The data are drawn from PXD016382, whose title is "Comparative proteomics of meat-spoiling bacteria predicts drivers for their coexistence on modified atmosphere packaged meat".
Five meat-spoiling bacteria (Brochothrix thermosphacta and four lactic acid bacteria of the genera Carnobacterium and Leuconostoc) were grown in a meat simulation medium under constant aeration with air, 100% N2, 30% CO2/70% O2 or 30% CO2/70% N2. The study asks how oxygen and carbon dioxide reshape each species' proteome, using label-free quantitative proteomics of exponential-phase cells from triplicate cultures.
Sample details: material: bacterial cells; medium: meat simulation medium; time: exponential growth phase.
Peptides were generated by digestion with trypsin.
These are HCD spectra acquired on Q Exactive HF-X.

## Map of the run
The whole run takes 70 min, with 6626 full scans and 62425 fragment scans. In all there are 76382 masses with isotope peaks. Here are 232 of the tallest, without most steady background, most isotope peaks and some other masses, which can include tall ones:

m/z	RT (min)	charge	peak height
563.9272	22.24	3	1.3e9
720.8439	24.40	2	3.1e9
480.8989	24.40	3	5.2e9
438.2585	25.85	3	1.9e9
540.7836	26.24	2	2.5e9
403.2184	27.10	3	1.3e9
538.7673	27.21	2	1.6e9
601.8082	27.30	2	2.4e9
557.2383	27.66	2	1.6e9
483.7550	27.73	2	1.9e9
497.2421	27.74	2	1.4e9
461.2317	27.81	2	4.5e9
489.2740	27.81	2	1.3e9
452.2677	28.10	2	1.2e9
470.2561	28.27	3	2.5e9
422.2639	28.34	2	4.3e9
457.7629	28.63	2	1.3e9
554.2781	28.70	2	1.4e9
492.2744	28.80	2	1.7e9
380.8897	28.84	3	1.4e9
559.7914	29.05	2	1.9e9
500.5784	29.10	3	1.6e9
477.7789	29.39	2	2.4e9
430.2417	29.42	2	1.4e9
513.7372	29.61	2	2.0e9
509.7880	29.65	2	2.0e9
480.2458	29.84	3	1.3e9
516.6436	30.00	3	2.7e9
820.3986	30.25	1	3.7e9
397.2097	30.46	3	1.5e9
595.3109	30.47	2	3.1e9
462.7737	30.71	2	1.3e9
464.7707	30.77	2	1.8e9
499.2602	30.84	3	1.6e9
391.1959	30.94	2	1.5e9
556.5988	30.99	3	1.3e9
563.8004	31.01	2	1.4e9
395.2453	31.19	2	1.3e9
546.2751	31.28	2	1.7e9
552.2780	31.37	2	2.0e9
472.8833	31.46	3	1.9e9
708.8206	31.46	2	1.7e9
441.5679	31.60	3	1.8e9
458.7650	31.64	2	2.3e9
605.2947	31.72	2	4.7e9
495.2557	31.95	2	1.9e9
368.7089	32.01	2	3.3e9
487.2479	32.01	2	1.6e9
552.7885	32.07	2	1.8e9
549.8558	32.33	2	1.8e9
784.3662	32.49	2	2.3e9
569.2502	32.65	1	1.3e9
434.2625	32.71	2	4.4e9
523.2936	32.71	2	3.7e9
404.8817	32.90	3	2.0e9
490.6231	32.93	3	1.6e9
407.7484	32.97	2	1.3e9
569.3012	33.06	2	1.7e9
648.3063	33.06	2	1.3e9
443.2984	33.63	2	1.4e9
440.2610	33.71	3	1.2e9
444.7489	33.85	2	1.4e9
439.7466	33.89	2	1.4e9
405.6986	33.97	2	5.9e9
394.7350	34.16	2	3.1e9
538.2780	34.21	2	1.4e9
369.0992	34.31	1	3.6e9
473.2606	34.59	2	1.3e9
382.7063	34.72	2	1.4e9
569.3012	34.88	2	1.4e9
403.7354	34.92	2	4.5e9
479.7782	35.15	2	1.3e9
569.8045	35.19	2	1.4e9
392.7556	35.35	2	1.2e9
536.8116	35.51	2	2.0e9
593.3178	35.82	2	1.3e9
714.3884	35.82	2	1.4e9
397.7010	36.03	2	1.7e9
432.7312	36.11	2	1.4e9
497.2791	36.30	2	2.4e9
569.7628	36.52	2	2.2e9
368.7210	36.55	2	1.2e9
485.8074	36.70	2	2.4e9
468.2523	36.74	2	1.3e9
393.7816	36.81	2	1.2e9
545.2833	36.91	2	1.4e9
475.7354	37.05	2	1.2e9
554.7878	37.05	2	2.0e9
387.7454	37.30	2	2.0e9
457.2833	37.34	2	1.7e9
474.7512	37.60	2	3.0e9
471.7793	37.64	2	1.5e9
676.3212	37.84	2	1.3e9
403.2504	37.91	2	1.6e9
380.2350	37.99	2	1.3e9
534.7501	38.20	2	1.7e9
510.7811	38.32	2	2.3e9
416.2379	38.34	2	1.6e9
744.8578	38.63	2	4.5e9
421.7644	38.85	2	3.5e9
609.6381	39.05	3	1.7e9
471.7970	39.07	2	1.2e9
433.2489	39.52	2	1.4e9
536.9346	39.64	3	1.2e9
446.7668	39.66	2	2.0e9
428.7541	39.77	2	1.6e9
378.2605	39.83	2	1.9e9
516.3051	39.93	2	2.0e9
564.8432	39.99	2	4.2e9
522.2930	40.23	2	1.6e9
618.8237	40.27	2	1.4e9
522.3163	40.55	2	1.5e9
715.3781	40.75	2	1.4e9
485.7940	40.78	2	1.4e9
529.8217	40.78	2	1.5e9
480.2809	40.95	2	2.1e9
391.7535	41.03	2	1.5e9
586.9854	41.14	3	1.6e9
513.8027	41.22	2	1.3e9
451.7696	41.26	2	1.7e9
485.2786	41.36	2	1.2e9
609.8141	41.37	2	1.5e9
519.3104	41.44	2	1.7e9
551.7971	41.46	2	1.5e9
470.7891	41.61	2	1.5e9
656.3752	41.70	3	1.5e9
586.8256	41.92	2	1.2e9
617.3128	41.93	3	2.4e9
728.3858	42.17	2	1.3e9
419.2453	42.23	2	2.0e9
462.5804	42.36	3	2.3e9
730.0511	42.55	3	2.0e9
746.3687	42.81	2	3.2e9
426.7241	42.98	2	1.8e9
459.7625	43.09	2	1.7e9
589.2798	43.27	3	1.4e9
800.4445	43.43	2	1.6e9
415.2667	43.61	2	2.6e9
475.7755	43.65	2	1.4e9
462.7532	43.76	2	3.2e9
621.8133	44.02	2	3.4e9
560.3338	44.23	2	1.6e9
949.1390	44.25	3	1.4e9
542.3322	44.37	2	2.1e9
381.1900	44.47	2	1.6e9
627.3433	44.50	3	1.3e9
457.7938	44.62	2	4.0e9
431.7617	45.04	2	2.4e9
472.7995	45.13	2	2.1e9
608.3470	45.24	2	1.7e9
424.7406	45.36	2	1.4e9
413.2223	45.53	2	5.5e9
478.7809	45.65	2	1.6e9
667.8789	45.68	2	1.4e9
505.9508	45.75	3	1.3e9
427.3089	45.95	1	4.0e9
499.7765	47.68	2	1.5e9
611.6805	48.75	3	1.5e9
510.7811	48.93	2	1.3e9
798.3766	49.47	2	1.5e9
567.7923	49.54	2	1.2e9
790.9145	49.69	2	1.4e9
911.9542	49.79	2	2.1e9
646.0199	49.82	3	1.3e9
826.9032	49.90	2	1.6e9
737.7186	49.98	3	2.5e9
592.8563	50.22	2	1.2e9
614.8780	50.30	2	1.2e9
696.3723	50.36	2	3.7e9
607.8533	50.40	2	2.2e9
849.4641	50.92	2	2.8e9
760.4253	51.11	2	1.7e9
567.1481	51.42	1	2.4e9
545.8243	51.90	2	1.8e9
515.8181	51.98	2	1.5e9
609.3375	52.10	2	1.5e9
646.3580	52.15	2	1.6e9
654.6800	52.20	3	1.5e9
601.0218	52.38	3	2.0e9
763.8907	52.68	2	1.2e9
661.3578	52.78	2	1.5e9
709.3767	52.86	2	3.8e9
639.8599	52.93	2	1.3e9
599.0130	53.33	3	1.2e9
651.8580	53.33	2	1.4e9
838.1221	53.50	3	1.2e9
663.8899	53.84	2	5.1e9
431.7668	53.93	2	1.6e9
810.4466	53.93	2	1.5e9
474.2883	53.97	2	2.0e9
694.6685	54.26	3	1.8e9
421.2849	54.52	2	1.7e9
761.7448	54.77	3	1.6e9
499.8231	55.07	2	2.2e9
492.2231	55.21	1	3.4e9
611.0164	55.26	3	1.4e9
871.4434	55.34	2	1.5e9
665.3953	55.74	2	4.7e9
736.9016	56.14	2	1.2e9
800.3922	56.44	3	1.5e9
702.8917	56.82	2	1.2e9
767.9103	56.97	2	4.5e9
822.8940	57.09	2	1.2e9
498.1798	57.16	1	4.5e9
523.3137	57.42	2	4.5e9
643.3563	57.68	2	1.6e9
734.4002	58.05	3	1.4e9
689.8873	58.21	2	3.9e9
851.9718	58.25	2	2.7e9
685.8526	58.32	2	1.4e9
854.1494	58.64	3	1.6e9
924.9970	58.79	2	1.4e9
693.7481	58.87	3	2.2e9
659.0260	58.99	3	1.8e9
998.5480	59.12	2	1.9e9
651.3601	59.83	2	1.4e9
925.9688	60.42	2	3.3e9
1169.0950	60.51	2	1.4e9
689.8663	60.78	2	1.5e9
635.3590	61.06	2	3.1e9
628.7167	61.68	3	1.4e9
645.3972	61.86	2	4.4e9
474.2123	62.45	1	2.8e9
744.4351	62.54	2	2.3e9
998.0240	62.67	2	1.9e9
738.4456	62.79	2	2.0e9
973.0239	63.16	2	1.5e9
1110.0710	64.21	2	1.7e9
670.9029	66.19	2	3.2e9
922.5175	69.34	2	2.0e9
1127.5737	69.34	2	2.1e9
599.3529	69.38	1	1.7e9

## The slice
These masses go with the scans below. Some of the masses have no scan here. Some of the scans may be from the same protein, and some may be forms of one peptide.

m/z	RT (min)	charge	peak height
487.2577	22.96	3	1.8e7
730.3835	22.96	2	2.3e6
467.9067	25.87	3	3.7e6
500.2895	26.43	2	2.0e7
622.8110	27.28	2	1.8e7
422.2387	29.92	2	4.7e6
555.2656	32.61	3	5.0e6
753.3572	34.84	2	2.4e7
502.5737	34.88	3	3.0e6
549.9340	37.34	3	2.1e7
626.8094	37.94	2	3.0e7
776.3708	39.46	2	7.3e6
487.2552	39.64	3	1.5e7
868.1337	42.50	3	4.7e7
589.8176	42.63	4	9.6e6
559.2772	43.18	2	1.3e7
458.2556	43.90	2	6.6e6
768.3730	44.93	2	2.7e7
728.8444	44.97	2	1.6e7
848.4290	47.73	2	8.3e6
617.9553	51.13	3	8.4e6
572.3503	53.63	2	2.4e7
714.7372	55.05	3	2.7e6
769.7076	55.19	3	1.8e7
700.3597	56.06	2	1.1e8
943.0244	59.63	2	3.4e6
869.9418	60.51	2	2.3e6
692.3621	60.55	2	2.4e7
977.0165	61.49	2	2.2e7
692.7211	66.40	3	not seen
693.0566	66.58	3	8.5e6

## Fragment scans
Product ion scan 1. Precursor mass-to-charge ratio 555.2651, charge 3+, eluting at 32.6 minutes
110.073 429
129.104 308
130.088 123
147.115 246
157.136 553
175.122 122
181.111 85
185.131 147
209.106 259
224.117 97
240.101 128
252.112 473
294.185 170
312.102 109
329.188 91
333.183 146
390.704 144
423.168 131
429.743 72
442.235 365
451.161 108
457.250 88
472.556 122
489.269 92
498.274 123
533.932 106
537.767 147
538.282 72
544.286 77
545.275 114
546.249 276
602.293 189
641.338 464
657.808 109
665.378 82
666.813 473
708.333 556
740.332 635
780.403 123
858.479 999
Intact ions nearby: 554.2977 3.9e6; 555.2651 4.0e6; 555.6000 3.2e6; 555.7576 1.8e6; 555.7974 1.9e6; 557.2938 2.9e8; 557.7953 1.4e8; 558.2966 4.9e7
Suggested sequence: ALM[Oxidation]EENELEEERR, 90%
Interpreted peaks:
- 740.332: y11++
- 708.333: y11-CH4SO++
- 157.136: a2
- 666.813: y10++
- 602.293: y9++
- 537.767: y8++
- 185.131: b2
- 175.122: y1
- 657.808: y10-H2O++
- 533.932: precursor-CH4SO+++

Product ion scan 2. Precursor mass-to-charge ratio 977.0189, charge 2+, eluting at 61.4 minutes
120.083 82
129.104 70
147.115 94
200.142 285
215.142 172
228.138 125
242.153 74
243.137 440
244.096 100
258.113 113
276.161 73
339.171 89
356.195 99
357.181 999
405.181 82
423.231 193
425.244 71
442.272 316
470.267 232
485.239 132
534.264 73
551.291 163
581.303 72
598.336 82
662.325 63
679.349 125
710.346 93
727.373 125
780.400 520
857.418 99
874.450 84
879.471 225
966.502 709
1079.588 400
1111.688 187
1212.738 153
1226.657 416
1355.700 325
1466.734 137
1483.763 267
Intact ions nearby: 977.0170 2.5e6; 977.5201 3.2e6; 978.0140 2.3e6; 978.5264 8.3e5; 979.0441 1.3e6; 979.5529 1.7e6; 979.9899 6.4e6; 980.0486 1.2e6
Suggested sequence: IENIQEFLSVTQQFEK, 99%
Interpreted peaks:
- 357.181: b3
- 966.502: y8
- 780.400: y6
- 243.137: b2
- 1226.657: y10
- 1079.588: y9
- 1355.700: y11
- 442.272: a4
- 200.142: internal NI-CO
- 1483.763: y12
- 470.267: b4
- 879.471: y7
- 423.231: y3
- 215.142: a2
- 551.291: y4
- 1466.734: y12-NH3
- 485.239: internal ENIQ
- 228.138: internal NI
- 679.349: y5
- 727.373: b6
- 258.113: internal QE
- 244.096: internal EN
- 356.195: internal NIQ
- 857.418: b7-NH3
- 147.115: y1
- 710.346: b6-NH3
- 339.171: b3-H2O
- 874.450: b7
- 120.083: imm F
- 405.181: internal QEF
- 242.153: internal IQ
- 276.161: y2
- 534.264: y4-NH3
- 581.303: b5-NH3
- 129.104: y1-H2O
- 662.325: y5-NH3

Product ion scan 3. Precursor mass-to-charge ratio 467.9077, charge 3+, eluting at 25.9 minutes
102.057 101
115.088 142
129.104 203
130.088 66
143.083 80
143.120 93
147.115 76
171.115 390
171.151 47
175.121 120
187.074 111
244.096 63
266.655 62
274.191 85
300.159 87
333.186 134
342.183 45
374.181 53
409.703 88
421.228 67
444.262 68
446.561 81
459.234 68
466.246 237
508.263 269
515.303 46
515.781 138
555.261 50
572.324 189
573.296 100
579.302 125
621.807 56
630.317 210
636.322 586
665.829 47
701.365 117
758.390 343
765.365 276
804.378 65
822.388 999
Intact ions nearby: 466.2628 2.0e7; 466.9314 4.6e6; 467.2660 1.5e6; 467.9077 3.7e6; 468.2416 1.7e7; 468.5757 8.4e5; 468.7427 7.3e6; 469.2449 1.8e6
Suggested sequence: AANDVIGNN[Deamidated]SNRR, 60%; or AANDVIGN[Deamidated]NSNRR, 30%
Interpreted peaks, taking the likeliest candidate:
- 466.246: y8++
- 630.317: y11++
- 115.088: a2
- 515.781: y9++
- 175.121: y1
- 573.296: y10++
- 409.703: y7++
- 143.083: b2
- 266.655: y4++
- 621.807: y11-NH3++
- 665.829: y12++

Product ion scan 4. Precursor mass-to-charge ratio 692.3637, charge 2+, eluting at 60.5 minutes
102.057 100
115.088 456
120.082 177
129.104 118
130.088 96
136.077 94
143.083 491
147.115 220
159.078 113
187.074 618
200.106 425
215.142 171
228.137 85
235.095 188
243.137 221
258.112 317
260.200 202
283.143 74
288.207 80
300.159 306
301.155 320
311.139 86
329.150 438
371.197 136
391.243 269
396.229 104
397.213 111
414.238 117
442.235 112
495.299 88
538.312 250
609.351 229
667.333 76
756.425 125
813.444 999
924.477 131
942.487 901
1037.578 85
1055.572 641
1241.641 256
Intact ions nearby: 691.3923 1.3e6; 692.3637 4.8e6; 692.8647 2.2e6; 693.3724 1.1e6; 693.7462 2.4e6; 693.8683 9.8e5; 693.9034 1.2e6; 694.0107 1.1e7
Suggested sequence: AAGELEGFAFMLK, 99%
Interpreted peaks:
- 813.444: y7
- 942.487: y8
- 1055.572: y9
- 187.074: internal GE
- 143.083: b2
- 115.088: a2
- 329.150: b4
- 200.106: b3
- 301.155: a4
- 258.112: internal AGE
- 300.159: internal GEL
- 391.243: y3
- 1241.641: y11
- 538.312: y4
- 609.351: y5
- 243.137: internal EL
- 147.115: y1
- 260.200: y2
- 120.082: imm F
- 215.142: internal EL-CO
- 371.197: internal AGEL
- 924.477: y8-H2O
- 756.425: y6
- 129.104: y1-H2O
- 414.238: a5
- 159.078: internal GE-CO
- 442.235: b5
- 102.057: imm E
- 130.088: y1-NH3
- 311.139: b4-H2O
Another precursor seems to contribute: APNLVEISVNLTD [z=2] - y2 235.095, b3 283.143, b4 396.229, b5 495.299, b10 1037.578

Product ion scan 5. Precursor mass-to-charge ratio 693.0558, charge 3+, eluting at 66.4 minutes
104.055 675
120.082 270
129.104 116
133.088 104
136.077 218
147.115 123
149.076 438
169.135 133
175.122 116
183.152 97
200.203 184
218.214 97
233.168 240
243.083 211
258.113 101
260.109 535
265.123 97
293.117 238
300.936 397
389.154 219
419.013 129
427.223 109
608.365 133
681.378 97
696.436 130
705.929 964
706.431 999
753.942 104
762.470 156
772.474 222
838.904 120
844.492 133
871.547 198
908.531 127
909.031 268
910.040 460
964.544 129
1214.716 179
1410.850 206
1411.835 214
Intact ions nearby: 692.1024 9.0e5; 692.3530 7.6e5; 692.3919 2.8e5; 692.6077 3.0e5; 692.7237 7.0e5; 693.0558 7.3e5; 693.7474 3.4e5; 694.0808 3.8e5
Suggested sequence: MQEYLPVTELVQEVLKR selected as M+2, 99%
Interpreted peaks:
- 706.431: y12++ M+1
- 705.929: y12++
- 104.055: imm M
- 260.109: b2
- 909.031: y15++ M+1
- 293.117: internal EY
- 772.474: y6
- 389.154: b3
- 136.077: imm Y
- 243.083: b2-NH3
- 1410.850: y12
- 871.547: y7
- 1214.716: y10
- 762.470: y13++
- 908.531: y15++
- 175.122: y1
- 427.223: internal PVTE
- 258.113: internal QE
- 265.123: internal EY-CO

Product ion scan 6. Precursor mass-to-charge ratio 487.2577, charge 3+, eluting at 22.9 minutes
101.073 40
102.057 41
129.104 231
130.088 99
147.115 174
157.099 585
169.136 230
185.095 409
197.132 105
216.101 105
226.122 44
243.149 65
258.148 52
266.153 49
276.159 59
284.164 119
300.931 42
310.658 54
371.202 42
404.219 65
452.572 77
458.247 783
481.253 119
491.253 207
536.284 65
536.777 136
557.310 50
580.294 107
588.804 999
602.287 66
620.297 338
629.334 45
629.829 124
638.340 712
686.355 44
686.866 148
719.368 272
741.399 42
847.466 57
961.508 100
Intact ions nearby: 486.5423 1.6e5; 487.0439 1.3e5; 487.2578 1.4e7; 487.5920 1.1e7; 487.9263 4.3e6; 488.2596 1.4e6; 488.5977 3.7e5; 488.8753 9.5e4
Suggested sequence: SPVSQNKVESGAEK, 99%
Interpreted peaks:
- 588.804: y11++
- 458.247: y13+++
- 638.340: y12++
- 157.099: a2
- 185.095: b2
- 620.297: y6
- 719.368: y7
- 129.104: y1-H2O
- 169.136: internal PV-CO
- 491.253: y5
- 147.115: y1
- 686.866: y13++
- 536.777: y10-NH3++
- 629.829: y12-NH3++
- 284.164: b3
- 481.253: y9++
- 580.294: y11-NH3++
- 197.132: internal PV
- 216.101: internal SQ
- 961.508: y9
- 130.088: y1-NH3
- 602.287: y6-H2O
- 243.149: internal NK
- 404.219: y4
- 536.284: y10-H2O++
- 276.159: y2
- 847.466: y8
- 258.148: y2-H2O
- 266.153: b3-H2O
- 629.334: y12-H2O++
- 371.202: b7++
- 741.399: b7
- 102.057: imm E
- 101.073: imm Q

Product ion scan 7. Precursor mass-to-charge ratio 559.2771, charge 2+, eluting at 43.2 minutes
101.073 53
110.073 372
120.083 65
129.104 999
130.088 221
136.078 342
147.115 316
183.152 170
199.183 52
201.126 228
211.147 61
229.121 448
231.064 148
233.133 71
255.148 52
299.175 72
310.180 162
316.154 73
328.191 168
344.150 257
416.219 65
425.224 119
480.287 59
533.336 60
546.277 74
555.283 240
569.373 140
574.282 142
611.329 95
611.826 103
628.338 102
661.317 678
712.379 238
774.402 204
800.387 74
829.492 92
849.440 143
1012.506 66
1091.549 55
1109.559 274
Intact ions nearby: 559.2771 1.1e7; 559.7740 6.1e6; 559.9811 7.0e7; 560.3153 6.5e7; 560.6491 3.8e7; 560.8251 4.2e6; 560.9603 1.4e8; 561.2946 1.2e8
Suggested sequence: DDLISGMNPR, 90%
Interpreted peaks:
- 661.317: y6
- 344.150: b3
- 774.402: y7
- 231.064: b2
- 574.282: y5
- 316.154: a3
- 255.148: y2-NH3
Another precursor seems to contribute: KVEVLPYHTMGLYK [z=3] - y1 147.115, y2 310.180, y4 480.287, b5 569.373, y5 611.329, y6 712.379, b7 829.492, y7 849.440, y8 1012.506, y9 1109.559

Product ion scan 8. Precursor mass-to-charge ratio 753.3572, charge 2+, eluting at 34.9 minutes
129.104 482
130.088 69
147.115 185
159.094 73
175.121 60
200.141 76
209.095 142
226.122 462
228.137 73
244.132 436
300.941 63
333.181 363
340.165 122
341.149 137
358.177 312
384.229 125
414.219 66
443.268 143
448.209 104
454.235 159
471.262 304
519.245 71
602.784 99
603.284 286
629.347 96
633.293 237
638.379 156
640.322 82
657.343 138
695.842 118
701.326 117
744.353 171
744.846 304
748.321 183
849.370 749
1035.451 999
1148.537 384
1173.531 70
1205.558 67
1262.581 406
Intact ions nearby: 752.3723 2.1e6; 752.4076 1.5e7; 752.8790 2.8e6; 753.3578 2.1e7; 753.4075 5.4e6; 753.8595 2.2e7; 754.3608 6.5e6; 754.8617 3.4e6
Suggested sequence: DKNLWTDNADGEK, 99%
Interpreted peaks:
- 1035.451: y9
- 849.370: y8
- 129.104: y1-H2O
- 226.122: b2-H2O
- 244.132: b2
- 1262.581: y11
- 1148.537: y10
- 333.181: y3
- 358.177: b3
- 744.846: precursor-NH3++
- 471.262: b4
- 633.293: y6
- 147.115: y1
- 748.321: y7
- 744.353: precursor-H2O++
- 454.235: b4-NH3
- 443.268: a4
- 657.343: b5
- 341.149: b3-NH3
- 340.165: b3-H2O
- 695.842: y12++
- 448.209: y4
- 629.347: a5
- 640.322: b5-NH3
- 200.141: internal NL-CO
- 159.094: imm W
- 228.137: internal NL
- 519.245: y5
- 1173.531: b10
- 130.088: y1-NH3
- 414.219: internal NLW

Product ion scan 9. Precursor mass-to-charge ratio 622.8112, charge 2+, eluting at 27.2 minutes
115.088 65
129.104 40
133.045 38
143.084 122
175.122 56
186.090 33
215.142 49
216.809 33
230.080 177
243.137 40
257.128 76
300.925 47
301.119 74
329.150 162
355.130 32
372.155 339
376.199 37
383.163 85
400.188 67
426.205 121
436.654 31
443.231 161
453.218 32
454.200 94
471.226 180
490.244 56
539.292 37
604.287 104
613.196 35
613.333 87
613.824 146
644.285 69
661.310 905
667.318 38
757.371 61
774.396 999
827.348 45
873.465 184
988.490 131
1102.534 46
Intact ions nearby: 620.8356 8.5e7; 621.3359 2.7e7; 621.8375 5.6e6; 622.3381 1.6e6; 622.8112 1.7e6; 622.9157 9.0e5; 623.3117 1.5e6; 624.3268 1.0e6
Suggested sequence: AANDVIGNNSNR, 99%
Interpreted peaks:
- 774.396: y7
- 661.310: y6
- 372.155: b4
- 873.465: y8
- 471.226: b5
- 230.080: internal ND
- 329.150: internal NDV
- 443.231: a5
- 988.490: y9
- 143.084: b2
- 604.287: y5
- 454.200: b5-NH3
- 257.128: b3
- 301.119: internal AND
- 644.285: y6-NH3
- 400.188: internal ANDV
- 115.088: a2
- 757.371: y7-NH3
- 175.122: y1
- 490.244: y4
- 1102.534: y10
- 376.199: y3
- 186.090: internal AN
- 355.130: b4-NH3
- 453.218: b5-H2O

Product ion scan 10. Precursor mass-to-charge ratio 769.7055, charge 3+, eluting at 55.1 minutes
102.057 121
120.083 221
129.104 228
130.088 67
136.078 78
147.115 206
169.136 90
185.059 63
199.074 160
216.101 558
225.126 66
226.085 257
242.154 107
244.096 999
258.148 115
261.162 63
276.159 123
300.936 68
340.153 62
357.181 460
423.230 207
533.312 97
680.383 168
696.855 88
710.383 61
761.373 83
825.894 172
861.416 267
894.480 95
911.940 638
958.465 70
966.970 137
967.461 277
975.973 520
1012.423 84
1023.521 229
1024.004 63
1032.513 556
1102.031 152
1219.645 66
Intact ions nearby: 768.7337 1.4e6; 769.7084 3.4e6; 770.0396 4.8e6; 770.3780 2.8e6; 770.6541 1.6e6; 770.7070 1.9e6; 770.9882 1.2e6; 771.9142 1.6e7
Suggested sequence: NELQTAEEYREYASSIFEK, 99%
Interpreted peaks:
- 244.096: b2
- 911.940: y15++
- 216.101: a2
- 1032.513: y17++
- 975.973: y16++
- 357.181: b3
- 967.461: y16-NH3++
- 861.416: y14++
- 226.085: b2-H2O
- 129.104: y1-H2O
- 120.083: imm F
- 423.230: y3
- 147.115: y1
- 825.894: y13++
- 966.970: y16-H2O++
- 276.159: y2
- 102.057: imm E
- 258.148: y2-H2O
- 242.154: internal LQ
- 696.855: y11++
- 761.373: y12++
- 136.078: imm Y
- 130.088: y1-NH3
- 261.162: internal IF
- 1024.004: y17-NH3++
- 340.153: b3-NH3
- 710.383: y6

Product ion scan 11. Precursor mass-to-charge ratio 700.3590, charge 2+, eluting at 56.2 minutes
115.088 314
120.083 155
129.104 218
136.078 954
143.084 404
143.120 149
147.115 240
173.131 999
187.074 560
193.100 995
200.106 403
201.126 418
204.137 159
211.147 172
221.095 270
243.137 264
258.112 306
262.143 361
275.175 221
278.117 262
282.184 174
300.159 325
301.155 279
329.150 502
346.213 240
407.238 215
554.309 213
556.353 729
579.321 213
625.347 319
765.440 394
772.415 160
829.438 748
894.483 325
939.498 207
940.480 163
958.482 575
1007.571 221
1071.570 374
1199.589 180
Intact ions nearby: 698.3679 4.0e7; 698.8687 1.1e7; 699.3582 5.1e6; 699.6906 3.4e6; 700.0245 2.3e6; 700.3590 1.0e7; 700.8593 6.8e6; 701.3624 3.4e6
Relative to scan 4, this peptide measures about 15.99 Da heavier. Shared peaks include that scan's b2, b3, b4 and y1. Shifted by that mass: that scan's y3 to 407.238, y4 to 554.309, y5 to 625.347, y6 to 772.415, y7 to 829.438.
Suggested sequence: AAGELEGFAFM[Oxidation]LK, 99%
Interpreted peaks:
- 829.438: y7
- 958.482: y8
- 329.150: b4
- 143.084: b2
- 200.106: b3
- 765.440: y7-CH4SO
- 1071.570: y9
- 300.159: internal GEL
- 894.483: y8-CH4SO
- 625.347: y5
- 115.088: a2
- 258.112: internal AGE
- 301.155: a4
- 147.115: y1
- 1007.571: y9-CH4SO
- 129.104: y1-H2O
- 407.238: y3
- 554.309: y4
- 940.480: y8-H2O
- 772.415: y6
- 120.083: imm F
Another precursor seems to contribute: GYGIMNHTFDQYLPLAAGK [z=3] - y2 204.137, b2 221.095, y3 275.175, b3 278.117, y4 346.213, y6 556.353

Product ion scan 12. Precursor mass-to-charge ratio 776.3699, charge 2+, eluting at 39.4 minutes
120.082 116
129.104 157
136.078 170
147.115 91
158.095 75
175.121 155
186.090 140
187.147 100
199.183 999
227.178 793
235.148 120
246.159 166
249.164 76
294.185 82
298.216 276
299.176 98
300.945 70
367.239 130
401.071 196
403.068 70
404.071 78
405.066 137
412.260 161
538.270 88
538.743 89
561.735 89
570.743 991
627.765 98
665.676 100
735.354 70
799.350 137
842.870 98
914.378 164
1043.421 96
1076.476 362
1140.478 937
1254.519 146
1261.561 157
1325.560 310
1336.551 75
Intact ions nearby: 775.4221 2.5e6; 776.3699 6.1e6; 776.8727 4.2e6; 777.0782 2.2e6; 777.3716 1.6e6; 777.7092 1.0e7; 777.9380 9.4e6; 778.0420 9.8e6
Suggested sequence: LIANPEDNM[Oxidation]SFER, 99%
Interpreted peaks:
- 199.183: a2
- 570.743: y9++
- 1140.478: y9
- 227.178: b2
- 1076.476: y9-CH4SO
- 1325.560: y11
- 298.216: b3
- 914.378: y7
- 412.260: b4
- 1261.561: y11-CH4SO
- 175.121: y1
- 1254.519: y10
- 186.090: internal AN
- 799.350: y6
- 120.082: imm F
- 299.176: internal IAN
- 627.765: y10++
- 1043.421: y8
- 561.735: y9-H2O++
- 538.743: y9-CH4SO++
- 538.270: y4
- 158.095: y1-NH3
- 735.354: y6-CH4SO

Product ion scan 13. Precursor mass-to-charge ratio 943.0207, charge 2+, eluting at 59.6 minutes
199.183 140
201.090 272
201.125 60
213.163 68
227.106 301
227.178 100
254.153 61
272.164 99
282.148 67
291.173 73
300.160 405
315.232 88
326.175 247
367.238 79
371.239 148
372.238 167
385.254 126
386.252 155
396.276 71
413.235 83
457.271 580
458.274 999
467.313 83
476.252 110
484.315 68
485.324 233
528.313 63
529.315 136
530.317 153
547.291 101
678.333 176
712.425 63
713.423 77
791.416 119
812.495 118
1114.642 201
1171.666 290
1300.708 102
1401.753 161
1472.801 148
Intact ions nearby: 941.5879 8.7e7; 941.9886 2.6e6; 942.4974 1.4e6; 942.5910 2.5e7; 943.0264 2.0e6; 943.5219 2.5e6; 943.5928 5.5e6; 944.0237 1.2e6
Suggested sequence: EAVIATEGPLLIMAGAGSGK, 99%
Interpreted peaks:
- 300.160: b3
- 1171.666: y13
- 201.090: b2
- 1114.642: y12
- 678.333: y8
- 1401.753: y15
- 1472.801: y16
- 791.416: y9
- 476.252: y6
- 1300.708: y14
- 547.291: y7
- 272.164: a3
- 291.173: y3
- 282.148: b3-H2O

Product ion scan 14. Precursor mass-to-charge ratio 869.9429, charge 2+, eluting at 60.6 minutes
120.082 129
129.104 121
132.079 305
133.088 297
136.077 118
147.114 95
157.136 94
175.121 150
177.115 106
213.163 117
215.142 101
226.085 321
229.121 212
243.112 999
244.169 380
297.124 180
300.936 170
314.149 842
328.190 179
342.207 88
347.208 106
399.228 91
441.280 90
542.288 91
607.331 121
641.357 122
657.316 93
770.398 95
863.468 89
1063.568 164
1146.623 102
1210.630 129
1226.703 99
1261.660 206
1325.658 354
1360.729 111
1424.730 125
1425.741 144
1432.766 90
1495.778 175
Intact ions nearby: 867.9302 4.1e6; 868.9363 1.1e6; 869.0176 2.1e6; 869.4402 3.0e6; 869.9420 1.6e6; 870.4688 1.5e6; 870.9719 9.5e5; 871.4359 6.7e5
Suggested sequence: NQAVDFDDLIM[Oxidation]LTAR selected as M+1, 99%
Interpreted peaks:
- 243.112: b2
- 314.149: b3
- 1325.658: y11
- 226.085: b2-NH3
- 229.121: internal DL
- 1261.660: y11-CH4SO
- 297.124: b3-NH3
- 1495.778: y13
- 1063.568: y9
- 175.121: y1
- 1425.741: y12 M+1
- 1210.630: y10
- 120.082: imm F
- 1424.730: y12
- 607.331: y5
- 1360.729: y12-CH4SO
- 347.208: y3
- 1146.623: y10-CH4SO
- 215.142: internal LT
- 342.207: internal DLI

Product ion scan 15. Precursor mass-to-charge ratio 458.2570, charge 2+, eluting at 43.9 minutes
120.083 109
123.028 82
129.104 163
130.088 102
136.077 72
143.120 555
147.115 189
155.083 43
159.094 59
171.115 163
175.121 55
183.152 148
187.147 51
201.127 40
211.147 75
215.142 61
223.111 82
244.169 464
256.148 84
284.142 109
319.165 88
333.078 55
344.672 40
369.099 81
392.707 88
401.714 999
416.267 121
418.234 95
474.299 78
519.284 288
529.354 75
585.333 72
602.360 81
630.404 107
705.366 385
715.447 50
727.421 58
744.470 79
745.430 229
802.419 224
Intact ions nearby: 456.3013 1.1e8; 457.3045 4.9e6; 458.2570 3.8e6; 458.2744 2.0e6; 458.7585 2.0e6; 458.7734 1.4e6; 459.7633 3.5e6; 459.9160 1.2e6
Suggested sequence: LPWTVGDK, 99%
Interpreted peaks:
- 401.714: y7++
- 705.366: y6
- 519.284: y5
- 802.419: y7
- 147.115: y1
- 129.104: y1-H2O
- 183.152: a2
- 284.142: internal PW
- 130.088: y1-NH3
- 418.234: y4
- 392.707: y7-H2O++
- 319.165: y3
- 256.148: internal PW-CO
- 211.147: b2
- 159.094: imm W
- 201.127: internal TV
- 344.672: y6-NH3++

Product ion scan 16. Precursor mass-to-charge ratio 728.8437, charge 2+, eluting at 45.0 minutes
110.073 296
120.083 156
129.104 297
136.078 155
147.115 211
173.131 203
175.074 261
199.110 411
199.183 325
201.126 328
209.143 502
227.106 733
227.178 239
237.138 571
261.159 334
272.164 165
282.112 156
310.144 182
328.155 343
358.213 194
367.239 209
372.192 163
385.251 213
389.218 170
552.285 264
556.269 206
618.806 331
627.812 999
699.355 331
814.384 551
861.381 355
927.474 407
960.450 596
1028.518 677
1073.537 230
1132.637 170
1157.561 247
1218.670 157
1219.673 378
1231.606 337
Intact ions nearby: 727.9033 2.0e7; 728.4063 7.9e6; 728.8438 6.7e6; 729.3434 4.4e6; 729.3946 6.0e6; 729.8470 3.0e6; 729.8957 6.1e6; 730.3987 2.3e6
Suggested sequence: DSPETLDFYQNK, 99%
Interpreted peaks:
- 627.812: y10++
- 227.106: internal PE
- 1028.518: y8
- 814.384: y6
- 199.110: internal PE-CO
- 927.474: y7
- 328.155: internal PET
- 261.159: y2
- 618.806: y10-H2O++
- 699.355: y5
- 129.104: y1-H2O
- 552.285: y4
- 175.074: a2
- 1157.561: y9
- 147.115: y1
- 556.269: internal PETLD
- 310.144: internal PET-H2O
- 389.218: y3
- 372.192: y3-NH3
- 120.083: imm F
- 282.112: b3-H2O
- 136.078: imm Y
Another precursor seems to contribute: LLSAIVEQQADDR [z=2] - b2 227.178, b4 385.251, y7 861.381, y8 960.450, y9 1073.537, y11 1231.606

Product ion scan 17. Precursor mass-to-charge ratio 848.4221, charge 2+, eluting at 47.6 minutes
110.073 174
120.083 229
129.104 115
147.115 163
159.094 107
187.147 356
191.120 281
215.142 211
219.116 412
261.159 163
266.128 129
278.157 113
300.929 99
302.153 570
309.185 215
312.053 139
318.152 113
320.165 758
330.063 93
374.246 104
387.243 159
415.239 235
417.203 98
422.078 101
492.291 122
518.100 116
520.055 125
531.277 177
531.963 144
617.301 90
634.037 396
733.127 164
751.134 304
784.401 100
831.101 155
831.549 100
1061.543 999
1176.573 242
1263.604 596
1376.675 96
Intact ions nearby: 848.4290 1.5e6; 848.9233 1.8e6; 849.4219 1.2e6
Suggested sequence: AFTISDPSEQQTLMK, 90%
Interpreted peaks:
- 1061.543: y9
- 320.165: b3
- 1263.604: y11
- 302.153: b3-H2O
- 219.116: b2
- 187.147: internal TI-CO
- 191.120: a2
- 1176.573: y10
- 415.239: b4-H2O
- 120.083: imm F
- 215.142: internal TI
- 531.277: y9++
- 147.115: y1
- 492.291: y4
- 129.104: y1-H2O
- 278.157: y2
- 417.203: internal TISD
- 617.301: b6-H2O

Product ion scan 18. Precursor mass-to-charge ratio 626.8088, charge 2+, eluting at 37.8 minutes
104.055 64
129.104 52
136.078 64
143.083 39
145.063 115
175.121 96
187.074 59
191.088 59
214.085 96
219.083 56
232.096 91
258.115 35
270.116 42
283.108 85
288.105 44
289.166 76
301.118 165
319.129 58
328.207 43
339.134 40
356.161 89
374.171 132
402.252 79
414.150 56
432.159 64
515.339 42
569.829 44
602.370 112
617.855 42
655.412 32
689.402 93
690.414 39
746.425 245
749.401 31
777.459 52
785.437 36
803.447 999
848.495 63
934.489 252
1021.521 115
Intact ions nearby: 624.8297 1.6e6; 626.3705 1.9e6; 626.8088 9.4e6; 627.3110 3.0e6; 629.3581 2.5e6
Suggested sequence: SGSSMGGSSLLNR, 99%
Interpreted peaks:
- 803.447: y8
- 934.489: y9
- 746.425: y7
- 301.118: b4-H2O
- 1021.521: y10
- 145.063: b2
- 602.370: y5
- 175.121: y1
- 214.085: b3-H2O
- 689.402: y6
- 232.096: b3
- 402.252: y3
- 289.166: y2
- 104.055: imm M
- 432.159: b5-H2O
- 191.088: internal SM-CO
- 319.129: b4
- 219.083: internal SM
- 515.339: y4
- 785.437: y8-H2O

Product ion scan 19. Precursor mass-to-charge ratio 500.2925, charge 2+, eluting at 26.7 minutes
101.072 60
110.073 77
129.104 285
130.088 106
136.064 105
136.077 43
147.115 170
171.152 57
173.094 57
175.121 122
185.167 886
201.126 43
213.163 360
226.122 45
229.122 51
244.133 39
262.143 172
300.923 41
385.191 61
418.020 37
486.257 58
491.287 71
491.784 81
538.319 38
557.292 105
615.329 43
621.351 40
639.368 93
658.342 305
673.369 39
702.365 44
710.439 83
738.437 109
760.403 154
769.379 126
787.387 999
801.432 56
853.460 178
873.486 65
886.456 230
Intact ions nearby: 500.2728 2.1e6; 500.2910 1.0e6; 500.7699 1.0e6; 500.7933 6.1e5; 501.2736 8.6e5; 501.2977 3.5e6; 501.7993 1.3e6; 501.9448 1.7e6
Suggested sequence: RGIGPGTVDK, 90%
Interpreted peaks:
- 129.104: y1-H2O
- 853.460: b9
- 262.143: y2
- 147.115: y1
- 738.437: b8
- 130.088: y1-NH3
- 639.368: b7
- 710.439: a8
- 491.784: precursor-H2O++ M+1
- 491.287: precursor-H2O++
- 621.351: b7-H2O
- 244.133: y2-H2O
- 673.369: y7
- 538.319: b6

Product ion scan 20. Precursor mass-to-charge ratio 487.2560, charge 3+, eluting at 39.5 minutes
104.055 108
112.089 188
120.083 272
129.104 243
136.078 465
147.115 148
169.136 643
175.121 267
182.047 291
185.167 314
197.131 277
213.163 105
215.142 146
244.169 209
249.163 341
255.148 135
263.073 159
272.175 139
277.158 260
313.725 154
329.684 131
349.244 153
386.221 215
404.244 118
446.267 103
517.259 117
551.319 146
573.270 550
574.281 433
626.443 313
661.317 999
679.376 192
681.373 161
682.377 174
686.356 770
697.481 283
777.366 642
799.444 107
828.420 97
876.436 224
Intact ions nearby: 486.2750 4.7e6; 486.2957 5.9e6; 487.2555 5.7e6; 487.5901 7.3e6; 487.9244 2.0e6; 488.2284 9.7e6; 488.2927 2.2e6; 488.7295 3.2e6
Relative to scan 7, the neutral mass is about 342.21 Da heavier. Shared peaks include that scan's y5 and y6. Moved by the same mass: scan 7's b2 to 573.270 (b5 here), b3 to 686.356 (b6 here).
Suggested sequence: VSRDDLISGMNPR, 99%
Interpreted peaks:
- 661.317: y6
- 686.356: b6
- 573.270: b5
- 574.281: y5
- 175.121: y1
- 386.221: y3
- 112.089: imm R-NH3
- 272.175: y2
- 255.148: y2-NH3
- 517.259: y4
- 104.055: imm M
- 799.444: b7

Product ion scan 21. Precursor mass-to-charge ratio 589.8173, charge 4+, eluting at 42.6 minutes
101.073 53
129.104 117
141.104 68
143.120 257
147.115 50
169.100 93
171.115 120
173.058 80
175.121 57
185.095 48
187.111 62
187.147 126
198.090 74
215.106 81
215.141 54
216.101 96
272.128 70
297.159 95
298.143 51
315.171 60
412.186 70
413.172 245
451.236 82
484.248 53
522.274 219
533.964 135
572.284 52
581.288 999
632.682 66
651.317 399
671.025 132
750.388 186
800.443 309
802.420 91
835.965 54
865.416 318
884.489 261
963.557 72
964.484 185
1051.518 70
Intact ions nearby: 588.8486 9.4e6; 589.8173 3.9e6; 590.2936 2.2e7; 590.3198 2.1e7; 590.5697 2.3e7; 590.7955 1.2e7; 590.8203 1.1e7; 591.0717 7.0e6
Suggested sequence: SPVSQNKVESGAEKLPWTVGDK, 60%
Interpreted peaks:
- 802.420: y7
- 147.115: y1
- 185.095: b2

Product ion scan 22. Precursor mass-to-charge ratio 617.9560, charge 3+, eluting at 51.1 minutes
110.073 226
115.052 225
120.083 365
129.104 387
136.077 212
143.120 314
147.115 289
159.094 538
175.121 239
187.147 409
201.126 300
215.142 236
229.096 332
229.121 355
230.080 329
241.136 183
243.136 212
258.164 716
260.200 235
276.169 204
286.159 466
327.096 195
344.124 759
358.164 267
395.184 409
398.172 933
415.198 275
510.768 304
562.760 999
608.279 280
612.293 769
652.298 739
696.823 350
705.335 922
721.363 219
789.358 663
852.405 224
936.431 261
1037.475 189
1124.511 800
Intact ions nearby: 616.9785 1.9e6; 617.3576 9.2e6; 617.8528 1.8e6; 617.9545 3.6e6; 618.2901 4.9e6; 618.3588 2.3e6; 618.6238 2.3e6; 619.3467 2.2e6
Suggested sequence: GGNDVWVSTFHSMC[Carbamidomethyl]VR, 99%
Interpreted peaks:
- 562.760: y9++
- 705.335: y11++
- 1124.511: y9
- 612.293: y10++
- 344.124: b4
- 652.298: y5
- 258.164: internal VW-CO
- 789.358: y6
- 159.094: imm W
- 286.159: internal VW
- 395.184: y6++
- 120.083: imm F
- 696.823: y11-NH3++
- 229.096: b3
- 230.080: internal ND
- 936.431: y7
- 175.121: y1
- 110.073: imm H
- 115.052: b2
- 327.096: b4-NH3
- 1037.475: y8

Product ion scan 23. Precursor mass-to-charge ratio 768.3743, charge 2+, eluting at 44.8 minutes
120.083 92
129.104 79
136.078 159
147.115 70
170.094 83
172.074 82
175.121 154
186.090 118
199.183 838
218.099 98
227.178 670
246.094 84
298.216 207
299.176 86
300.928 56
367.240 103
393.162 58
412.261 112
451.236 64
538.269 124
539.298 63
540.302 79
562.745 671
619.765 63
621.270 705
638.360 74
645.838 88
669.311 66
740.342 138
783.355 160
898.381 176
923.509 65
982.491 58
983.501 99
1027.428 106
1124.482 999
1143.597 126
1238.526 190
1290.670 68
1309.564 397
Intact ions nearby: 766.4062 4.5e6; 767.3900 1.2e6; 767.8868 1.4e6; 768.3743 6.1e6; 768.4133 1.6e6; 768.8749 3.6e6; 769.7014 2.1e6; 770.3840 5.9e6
Relative to scan 12, the neutral mass is about 15.99 Da lighter. Shared peaks include that scan's b2, b3, b4, y1 and y4. Shifted by that mass, divided by the ion's charge: that scan's y6 to 783.355, y7 to 898.381, y8 to 1027.428, y9 to 1124.482, y9++ to 562.745.
Suggested sequence: LIANPEDNMSFER, 99%
Interpreted peaks:
- 1124.482: y9
- 199.183: a2
- 562.745: y9++
- 227.178: b2
- 1309.564: y11
- 298.216: b3
- 1238.526: y10
- 898.381: y7
- 783.355: y6
- 175.121: y1
- 538.269: y4
- 186.090: internal AN
- 412.261: b4
- 1027.428: y8
- 218.099: internal NM-CO
- 120.083: imm F
- 299.176: internal IAN
- 246.094: internal NM
- 638.360: b6
- 669.311: y5
- 451.236: y3
- 619.765: y10++

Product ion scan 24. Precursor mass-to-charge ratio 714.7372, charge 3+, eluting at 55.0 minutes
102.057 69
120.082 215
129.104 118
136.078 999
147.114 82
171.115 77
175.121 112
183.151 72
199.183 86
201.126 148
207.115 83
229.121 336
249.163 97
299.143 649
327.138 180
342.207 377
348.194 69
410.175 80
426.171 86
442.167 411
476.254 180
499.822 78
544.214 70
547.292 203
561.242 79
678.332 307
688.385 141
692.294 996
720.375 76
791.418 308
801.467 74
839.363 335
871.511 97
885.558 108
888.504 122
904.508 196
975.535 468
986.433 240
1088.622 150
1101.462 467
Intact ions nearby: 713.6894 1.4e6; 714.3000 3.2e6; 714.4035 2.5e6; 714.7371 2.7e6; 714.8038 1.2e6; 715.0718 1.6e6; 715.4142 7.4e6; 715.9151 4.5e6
Suggested sequence: QKEAVIATEGPLLIMAGAGSGK selected as M+1, 90%
Interpreted peaks:
- 791.418: y9
- 678.332: y8
- 120.082: b2-H2O++
- 547.292: y7
- 904.508: y10
- 476.254: y6
- 888.504: b18-H2O++
- 129.104: y1-H2O
- 147.114: y1
- 348.194: y4
- 102.057: imm E

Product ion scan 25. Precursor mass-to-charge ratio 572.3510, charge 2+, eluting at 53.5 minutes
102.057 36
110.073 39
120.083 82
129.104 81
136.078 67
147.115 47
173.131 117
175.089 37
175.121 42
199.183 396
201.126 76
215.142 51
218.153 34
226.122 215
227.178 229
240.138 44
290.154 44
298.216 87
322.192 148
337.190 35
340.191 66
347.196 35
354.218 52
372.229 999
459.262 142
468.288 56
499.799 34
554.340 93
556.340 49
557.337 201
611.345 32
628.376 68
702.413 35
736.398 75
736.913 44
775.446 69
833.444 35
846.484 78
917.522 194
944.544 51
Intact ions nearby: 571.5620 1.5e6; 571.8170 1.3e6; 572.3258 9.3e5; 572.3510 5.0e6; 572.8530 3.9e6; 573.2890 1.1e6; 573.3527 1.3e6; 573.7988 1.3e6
Suggested sequence: LLAAFAPIEKA, 99%
Interpreted peaks:
- 199.183: a2
- 227.178: b2
- 557.337: y5
- 917.522: y9
- 459.262: y9++
- 298.216: b3
- 120.083: imm F
- 846.484: y8
- 201.126: y2-NH3
- 775.446: y7
- 628.376: y6
- 340.191: internal PIE
- 468.288: internal PIEK
- 290.154: internal AAF
- 102.057: imm E
- 347.196: y3
- 218.153: y2
- 611.345: y6-NH3

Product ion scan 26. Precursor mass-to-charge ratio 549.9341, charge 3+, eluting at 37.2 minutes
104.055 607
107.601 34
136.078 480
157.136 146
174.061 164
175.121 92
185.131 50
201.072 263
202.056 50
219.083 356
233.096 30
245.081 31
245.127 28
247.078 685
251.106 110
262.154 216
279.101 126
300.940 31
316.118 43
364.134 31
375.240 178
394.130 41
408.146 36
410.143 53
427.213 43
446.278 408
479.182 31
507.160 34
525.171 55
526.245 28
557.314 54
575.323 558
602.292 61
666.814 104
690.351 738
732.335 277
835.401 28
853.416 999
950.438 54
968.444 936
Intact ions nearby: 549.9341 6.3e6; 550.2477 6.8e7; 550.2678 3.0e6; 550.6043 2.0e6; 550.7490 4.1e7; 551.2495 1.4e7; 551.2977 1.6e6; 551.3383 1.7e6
Against scan 1, this peptide measures about 15.99 Da lighter. The peaks in common include scan 1's b2, y1, y9++ and y10++. Moved by the same mass, divided by the ion's charge: that scan's y11++ to 732.335.
Suggested sequence: ALMEENELEEERR, 90%
Interpreted peaks:
- 104.055: imm M
- 732.335: y11++
- 157.136: a2
- 666.814: y10++
- 175.121: y1
- 602.292: y9++
- 185.131: b2
Another precursor seems to contribute: MDYDEAISR [z=2] - b2 247.078, y2 262.154, y3 375.240, b3 410.143, y4 446.278, b4 525.171, y5 575.323, y6 690.351, y7 853.416, y8 968.444

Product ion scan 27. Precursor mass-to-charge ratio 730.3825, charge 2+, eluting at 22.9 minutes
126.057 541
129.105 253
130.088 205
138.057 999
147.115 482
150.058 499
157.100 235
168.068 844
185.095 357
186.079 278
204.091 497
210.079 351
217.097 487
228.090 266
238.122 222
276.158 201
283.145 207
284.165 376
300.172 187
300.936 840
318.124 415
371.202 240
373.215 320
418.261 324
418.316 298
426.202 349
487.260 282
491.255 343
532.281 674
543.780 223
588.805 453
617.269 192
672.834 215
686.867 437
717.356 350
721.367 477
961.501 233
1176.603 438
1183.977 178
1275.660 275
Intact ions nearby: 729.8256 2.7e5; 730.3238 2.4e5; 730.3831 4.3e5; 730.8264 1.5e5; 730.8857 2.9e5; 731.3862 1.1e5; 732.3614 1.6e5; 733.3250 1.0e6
The same neutral mass as scan 6, in a different charge state and at about the same time. Shared peaks include that scan's b3, b7++, y1, y2, y5, y9, y11++ and y13++.
Suggested sequence: SPVSQNKVESGAEK, 99%
Interpreted peaks:
- 147.115: y1
- 721.367: precursor-H2O++
- 588.805: y11++
- 1176.603: y11
- 686.867: y13++
- 284.165: b3
- 185.095: b2
- 491.255: y5
- 1275.660: y12
- 129.105: y1-H2O
- 371.202: b7++
- 157.100: a2
- 961.501: y9
- 130.088: y1-NH3
- 276.158: y2

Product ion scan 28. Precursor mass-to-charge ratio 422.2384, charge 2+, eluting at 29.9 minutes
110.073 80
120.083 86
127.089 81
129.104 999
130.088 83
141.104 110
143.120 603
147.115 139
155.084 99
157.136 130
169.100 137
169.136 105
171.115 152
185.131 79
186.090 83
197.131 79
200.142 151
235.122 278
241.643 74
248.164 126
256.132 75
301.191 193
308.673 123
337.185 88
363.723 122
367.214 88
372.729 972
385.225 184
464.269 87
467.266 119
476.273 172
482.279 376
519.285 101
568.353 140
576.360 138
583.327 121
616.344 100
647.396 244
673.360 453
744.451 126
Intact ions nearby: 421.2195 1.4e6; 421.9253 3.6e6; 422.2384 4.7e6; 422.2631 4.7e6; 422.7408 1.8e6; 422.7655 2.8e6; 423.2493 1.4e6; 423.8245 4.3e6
Suggested sequence: GIGPGTVDK, 99%
Interpreted peaks:
- 129.104: y1-H2O
- 143.120: a2
- 673.360: y7
- 171.115: b2
- 200.142: a3
- 147.115: y1
- 308.673: y6++
- 519.285: y5
- 616.344: y6
- 337.185: y7++
- 130.088: y1-NH3
- 256.132: internal PGT
Another precursor seems to contribute: VPAFKPGK [z=2] - b2 197.131, y3 301.191, y5 576.360, y6 647.396, y7 744.451

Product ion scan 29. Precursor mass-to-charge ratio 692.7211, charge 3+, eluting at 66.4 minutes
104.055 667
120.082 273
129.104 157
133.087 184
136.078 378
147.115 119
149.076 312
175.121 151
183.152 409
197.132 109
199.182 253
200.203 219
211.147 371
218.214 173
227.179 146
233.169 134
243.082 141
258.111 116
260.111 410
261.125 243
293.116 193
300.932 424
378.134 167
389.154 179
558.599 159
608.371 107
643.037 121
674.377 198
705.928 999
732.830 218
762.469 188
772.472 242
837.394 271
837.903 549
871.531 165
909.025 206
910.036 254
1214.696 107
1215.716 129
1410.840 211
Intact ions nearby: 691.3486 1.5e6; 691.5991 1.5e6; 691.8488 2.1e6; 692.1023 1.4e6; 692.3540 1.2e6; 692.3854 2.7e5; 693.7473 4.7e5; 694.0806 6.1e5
Suggested sequence: MQEYLPVTELVQEVLKR selected as M+1, 99%
Interpreted peaks:
- 705.928: y12++
- 104.055: imm M
- 260.111: b2
- 136.078: imm Y
- 772.472: y6
- 1410.840: y12
- 762.469: y13++
- 389.154: b3
- 871.531: y7
- 175.121: y1
- 243.082: b2-NH3
- 1214.696: y10

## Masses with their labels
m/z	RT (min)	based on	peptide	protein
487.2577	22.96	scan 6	SPVSQNKVESGAEK	pcrA
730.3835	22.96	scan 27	SPVSQNKVESGAEK	pcrA
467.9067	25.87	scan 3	AANDVIGNN[Deamidated]SNRR (site uncertain)	pcrA
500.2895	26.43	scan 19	RGIGPGTVDK	pcrA
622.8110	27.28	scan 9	AANDVIGNNSNR	pcrA
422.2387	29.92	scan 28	GIGPGTVDK	pcrA
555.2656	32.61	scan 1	ALM[Oxidation]EENELEEERR	pcrA
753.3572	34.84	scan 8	DKNLWTDNADGEK	pcrA
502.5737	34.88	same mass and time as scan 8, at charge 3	DKNLWTDNADGEK	pcrA
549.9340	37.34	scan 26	ALMEENELEEERR	pcrA
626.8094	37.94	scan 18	SGSSMGGSSLLNR	pcrA
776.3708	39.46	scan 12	LIANPEDNM[Oxidation]SFER	pcrA
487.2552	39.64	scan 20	VSRDDLISGMNPR	pcrA
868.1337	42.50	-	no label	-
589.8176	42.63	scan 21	SPVSQNKVESGAEKLPWTVGDK (uncertain)	pcrA, if the peptide is right
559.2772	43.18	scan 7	DDLISGMNPR	pcrA
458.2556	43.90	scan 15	LPWTVGDK	pcrA
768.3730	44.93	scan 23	LIANPEDNMSFER	pcrA
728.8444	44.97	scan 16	DSPETLDFYQNK	pcrA
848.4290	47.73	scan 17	AFTISDPSEQQTLMK	pcrA
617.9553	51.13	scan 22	GGNDVWVSTFHSMC[Carbamidomethyl]VR	pcrA
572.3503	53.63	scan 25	LLAAFAPIEKA	pcrA
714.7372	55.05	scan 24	QKEAVIATEGPLLIMAGAGSGK selected as M+1	pcrA
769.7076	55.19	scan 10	NELQTAEEYREYASSIFEK	pcrA
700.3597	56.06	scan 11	AAGELEGFAFM[Oxidation]LK	pcrA
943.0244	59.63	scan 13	EAVIATEGPLLIMAGAGSGK	pcrA
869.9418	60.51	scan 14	NQAVDFDDLIM[Oxidation]LTAR selected as M+1	pcrA
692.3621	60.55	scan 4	AAGELEGFAFMLK	pcrA
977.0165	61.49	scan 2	IENIQEFLSVTQQFEK	pcrA
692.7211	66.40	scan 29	MQEYLPVTELVQEVLKR selected as M+1	pcrA
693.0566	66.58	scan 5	MQEYLPVTELVQEVLKR selected as M+2	pcrA

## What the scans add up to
- Scans 1, 2, 3, 4, 5, 6, 7, 8, 9, 10, 11, 12, 13, 14, 15, 16, 17, 18, 19, 20, 22, 23, 24, 25, 26, 27, 28 and 29: 23 peptides of ATP-dependent DNA helicase (pcrA, A0AAW9K382). These scans cover residues 2-36, 82-97, 111-125, 152-170, 186-200, 204-215, 294-319, 400-412, 419-428, 456-468, 473-489, 508-523, 586-598, 657-669, 682-703 and 738-748 of its 748 residues. Scan 21 may belong here too.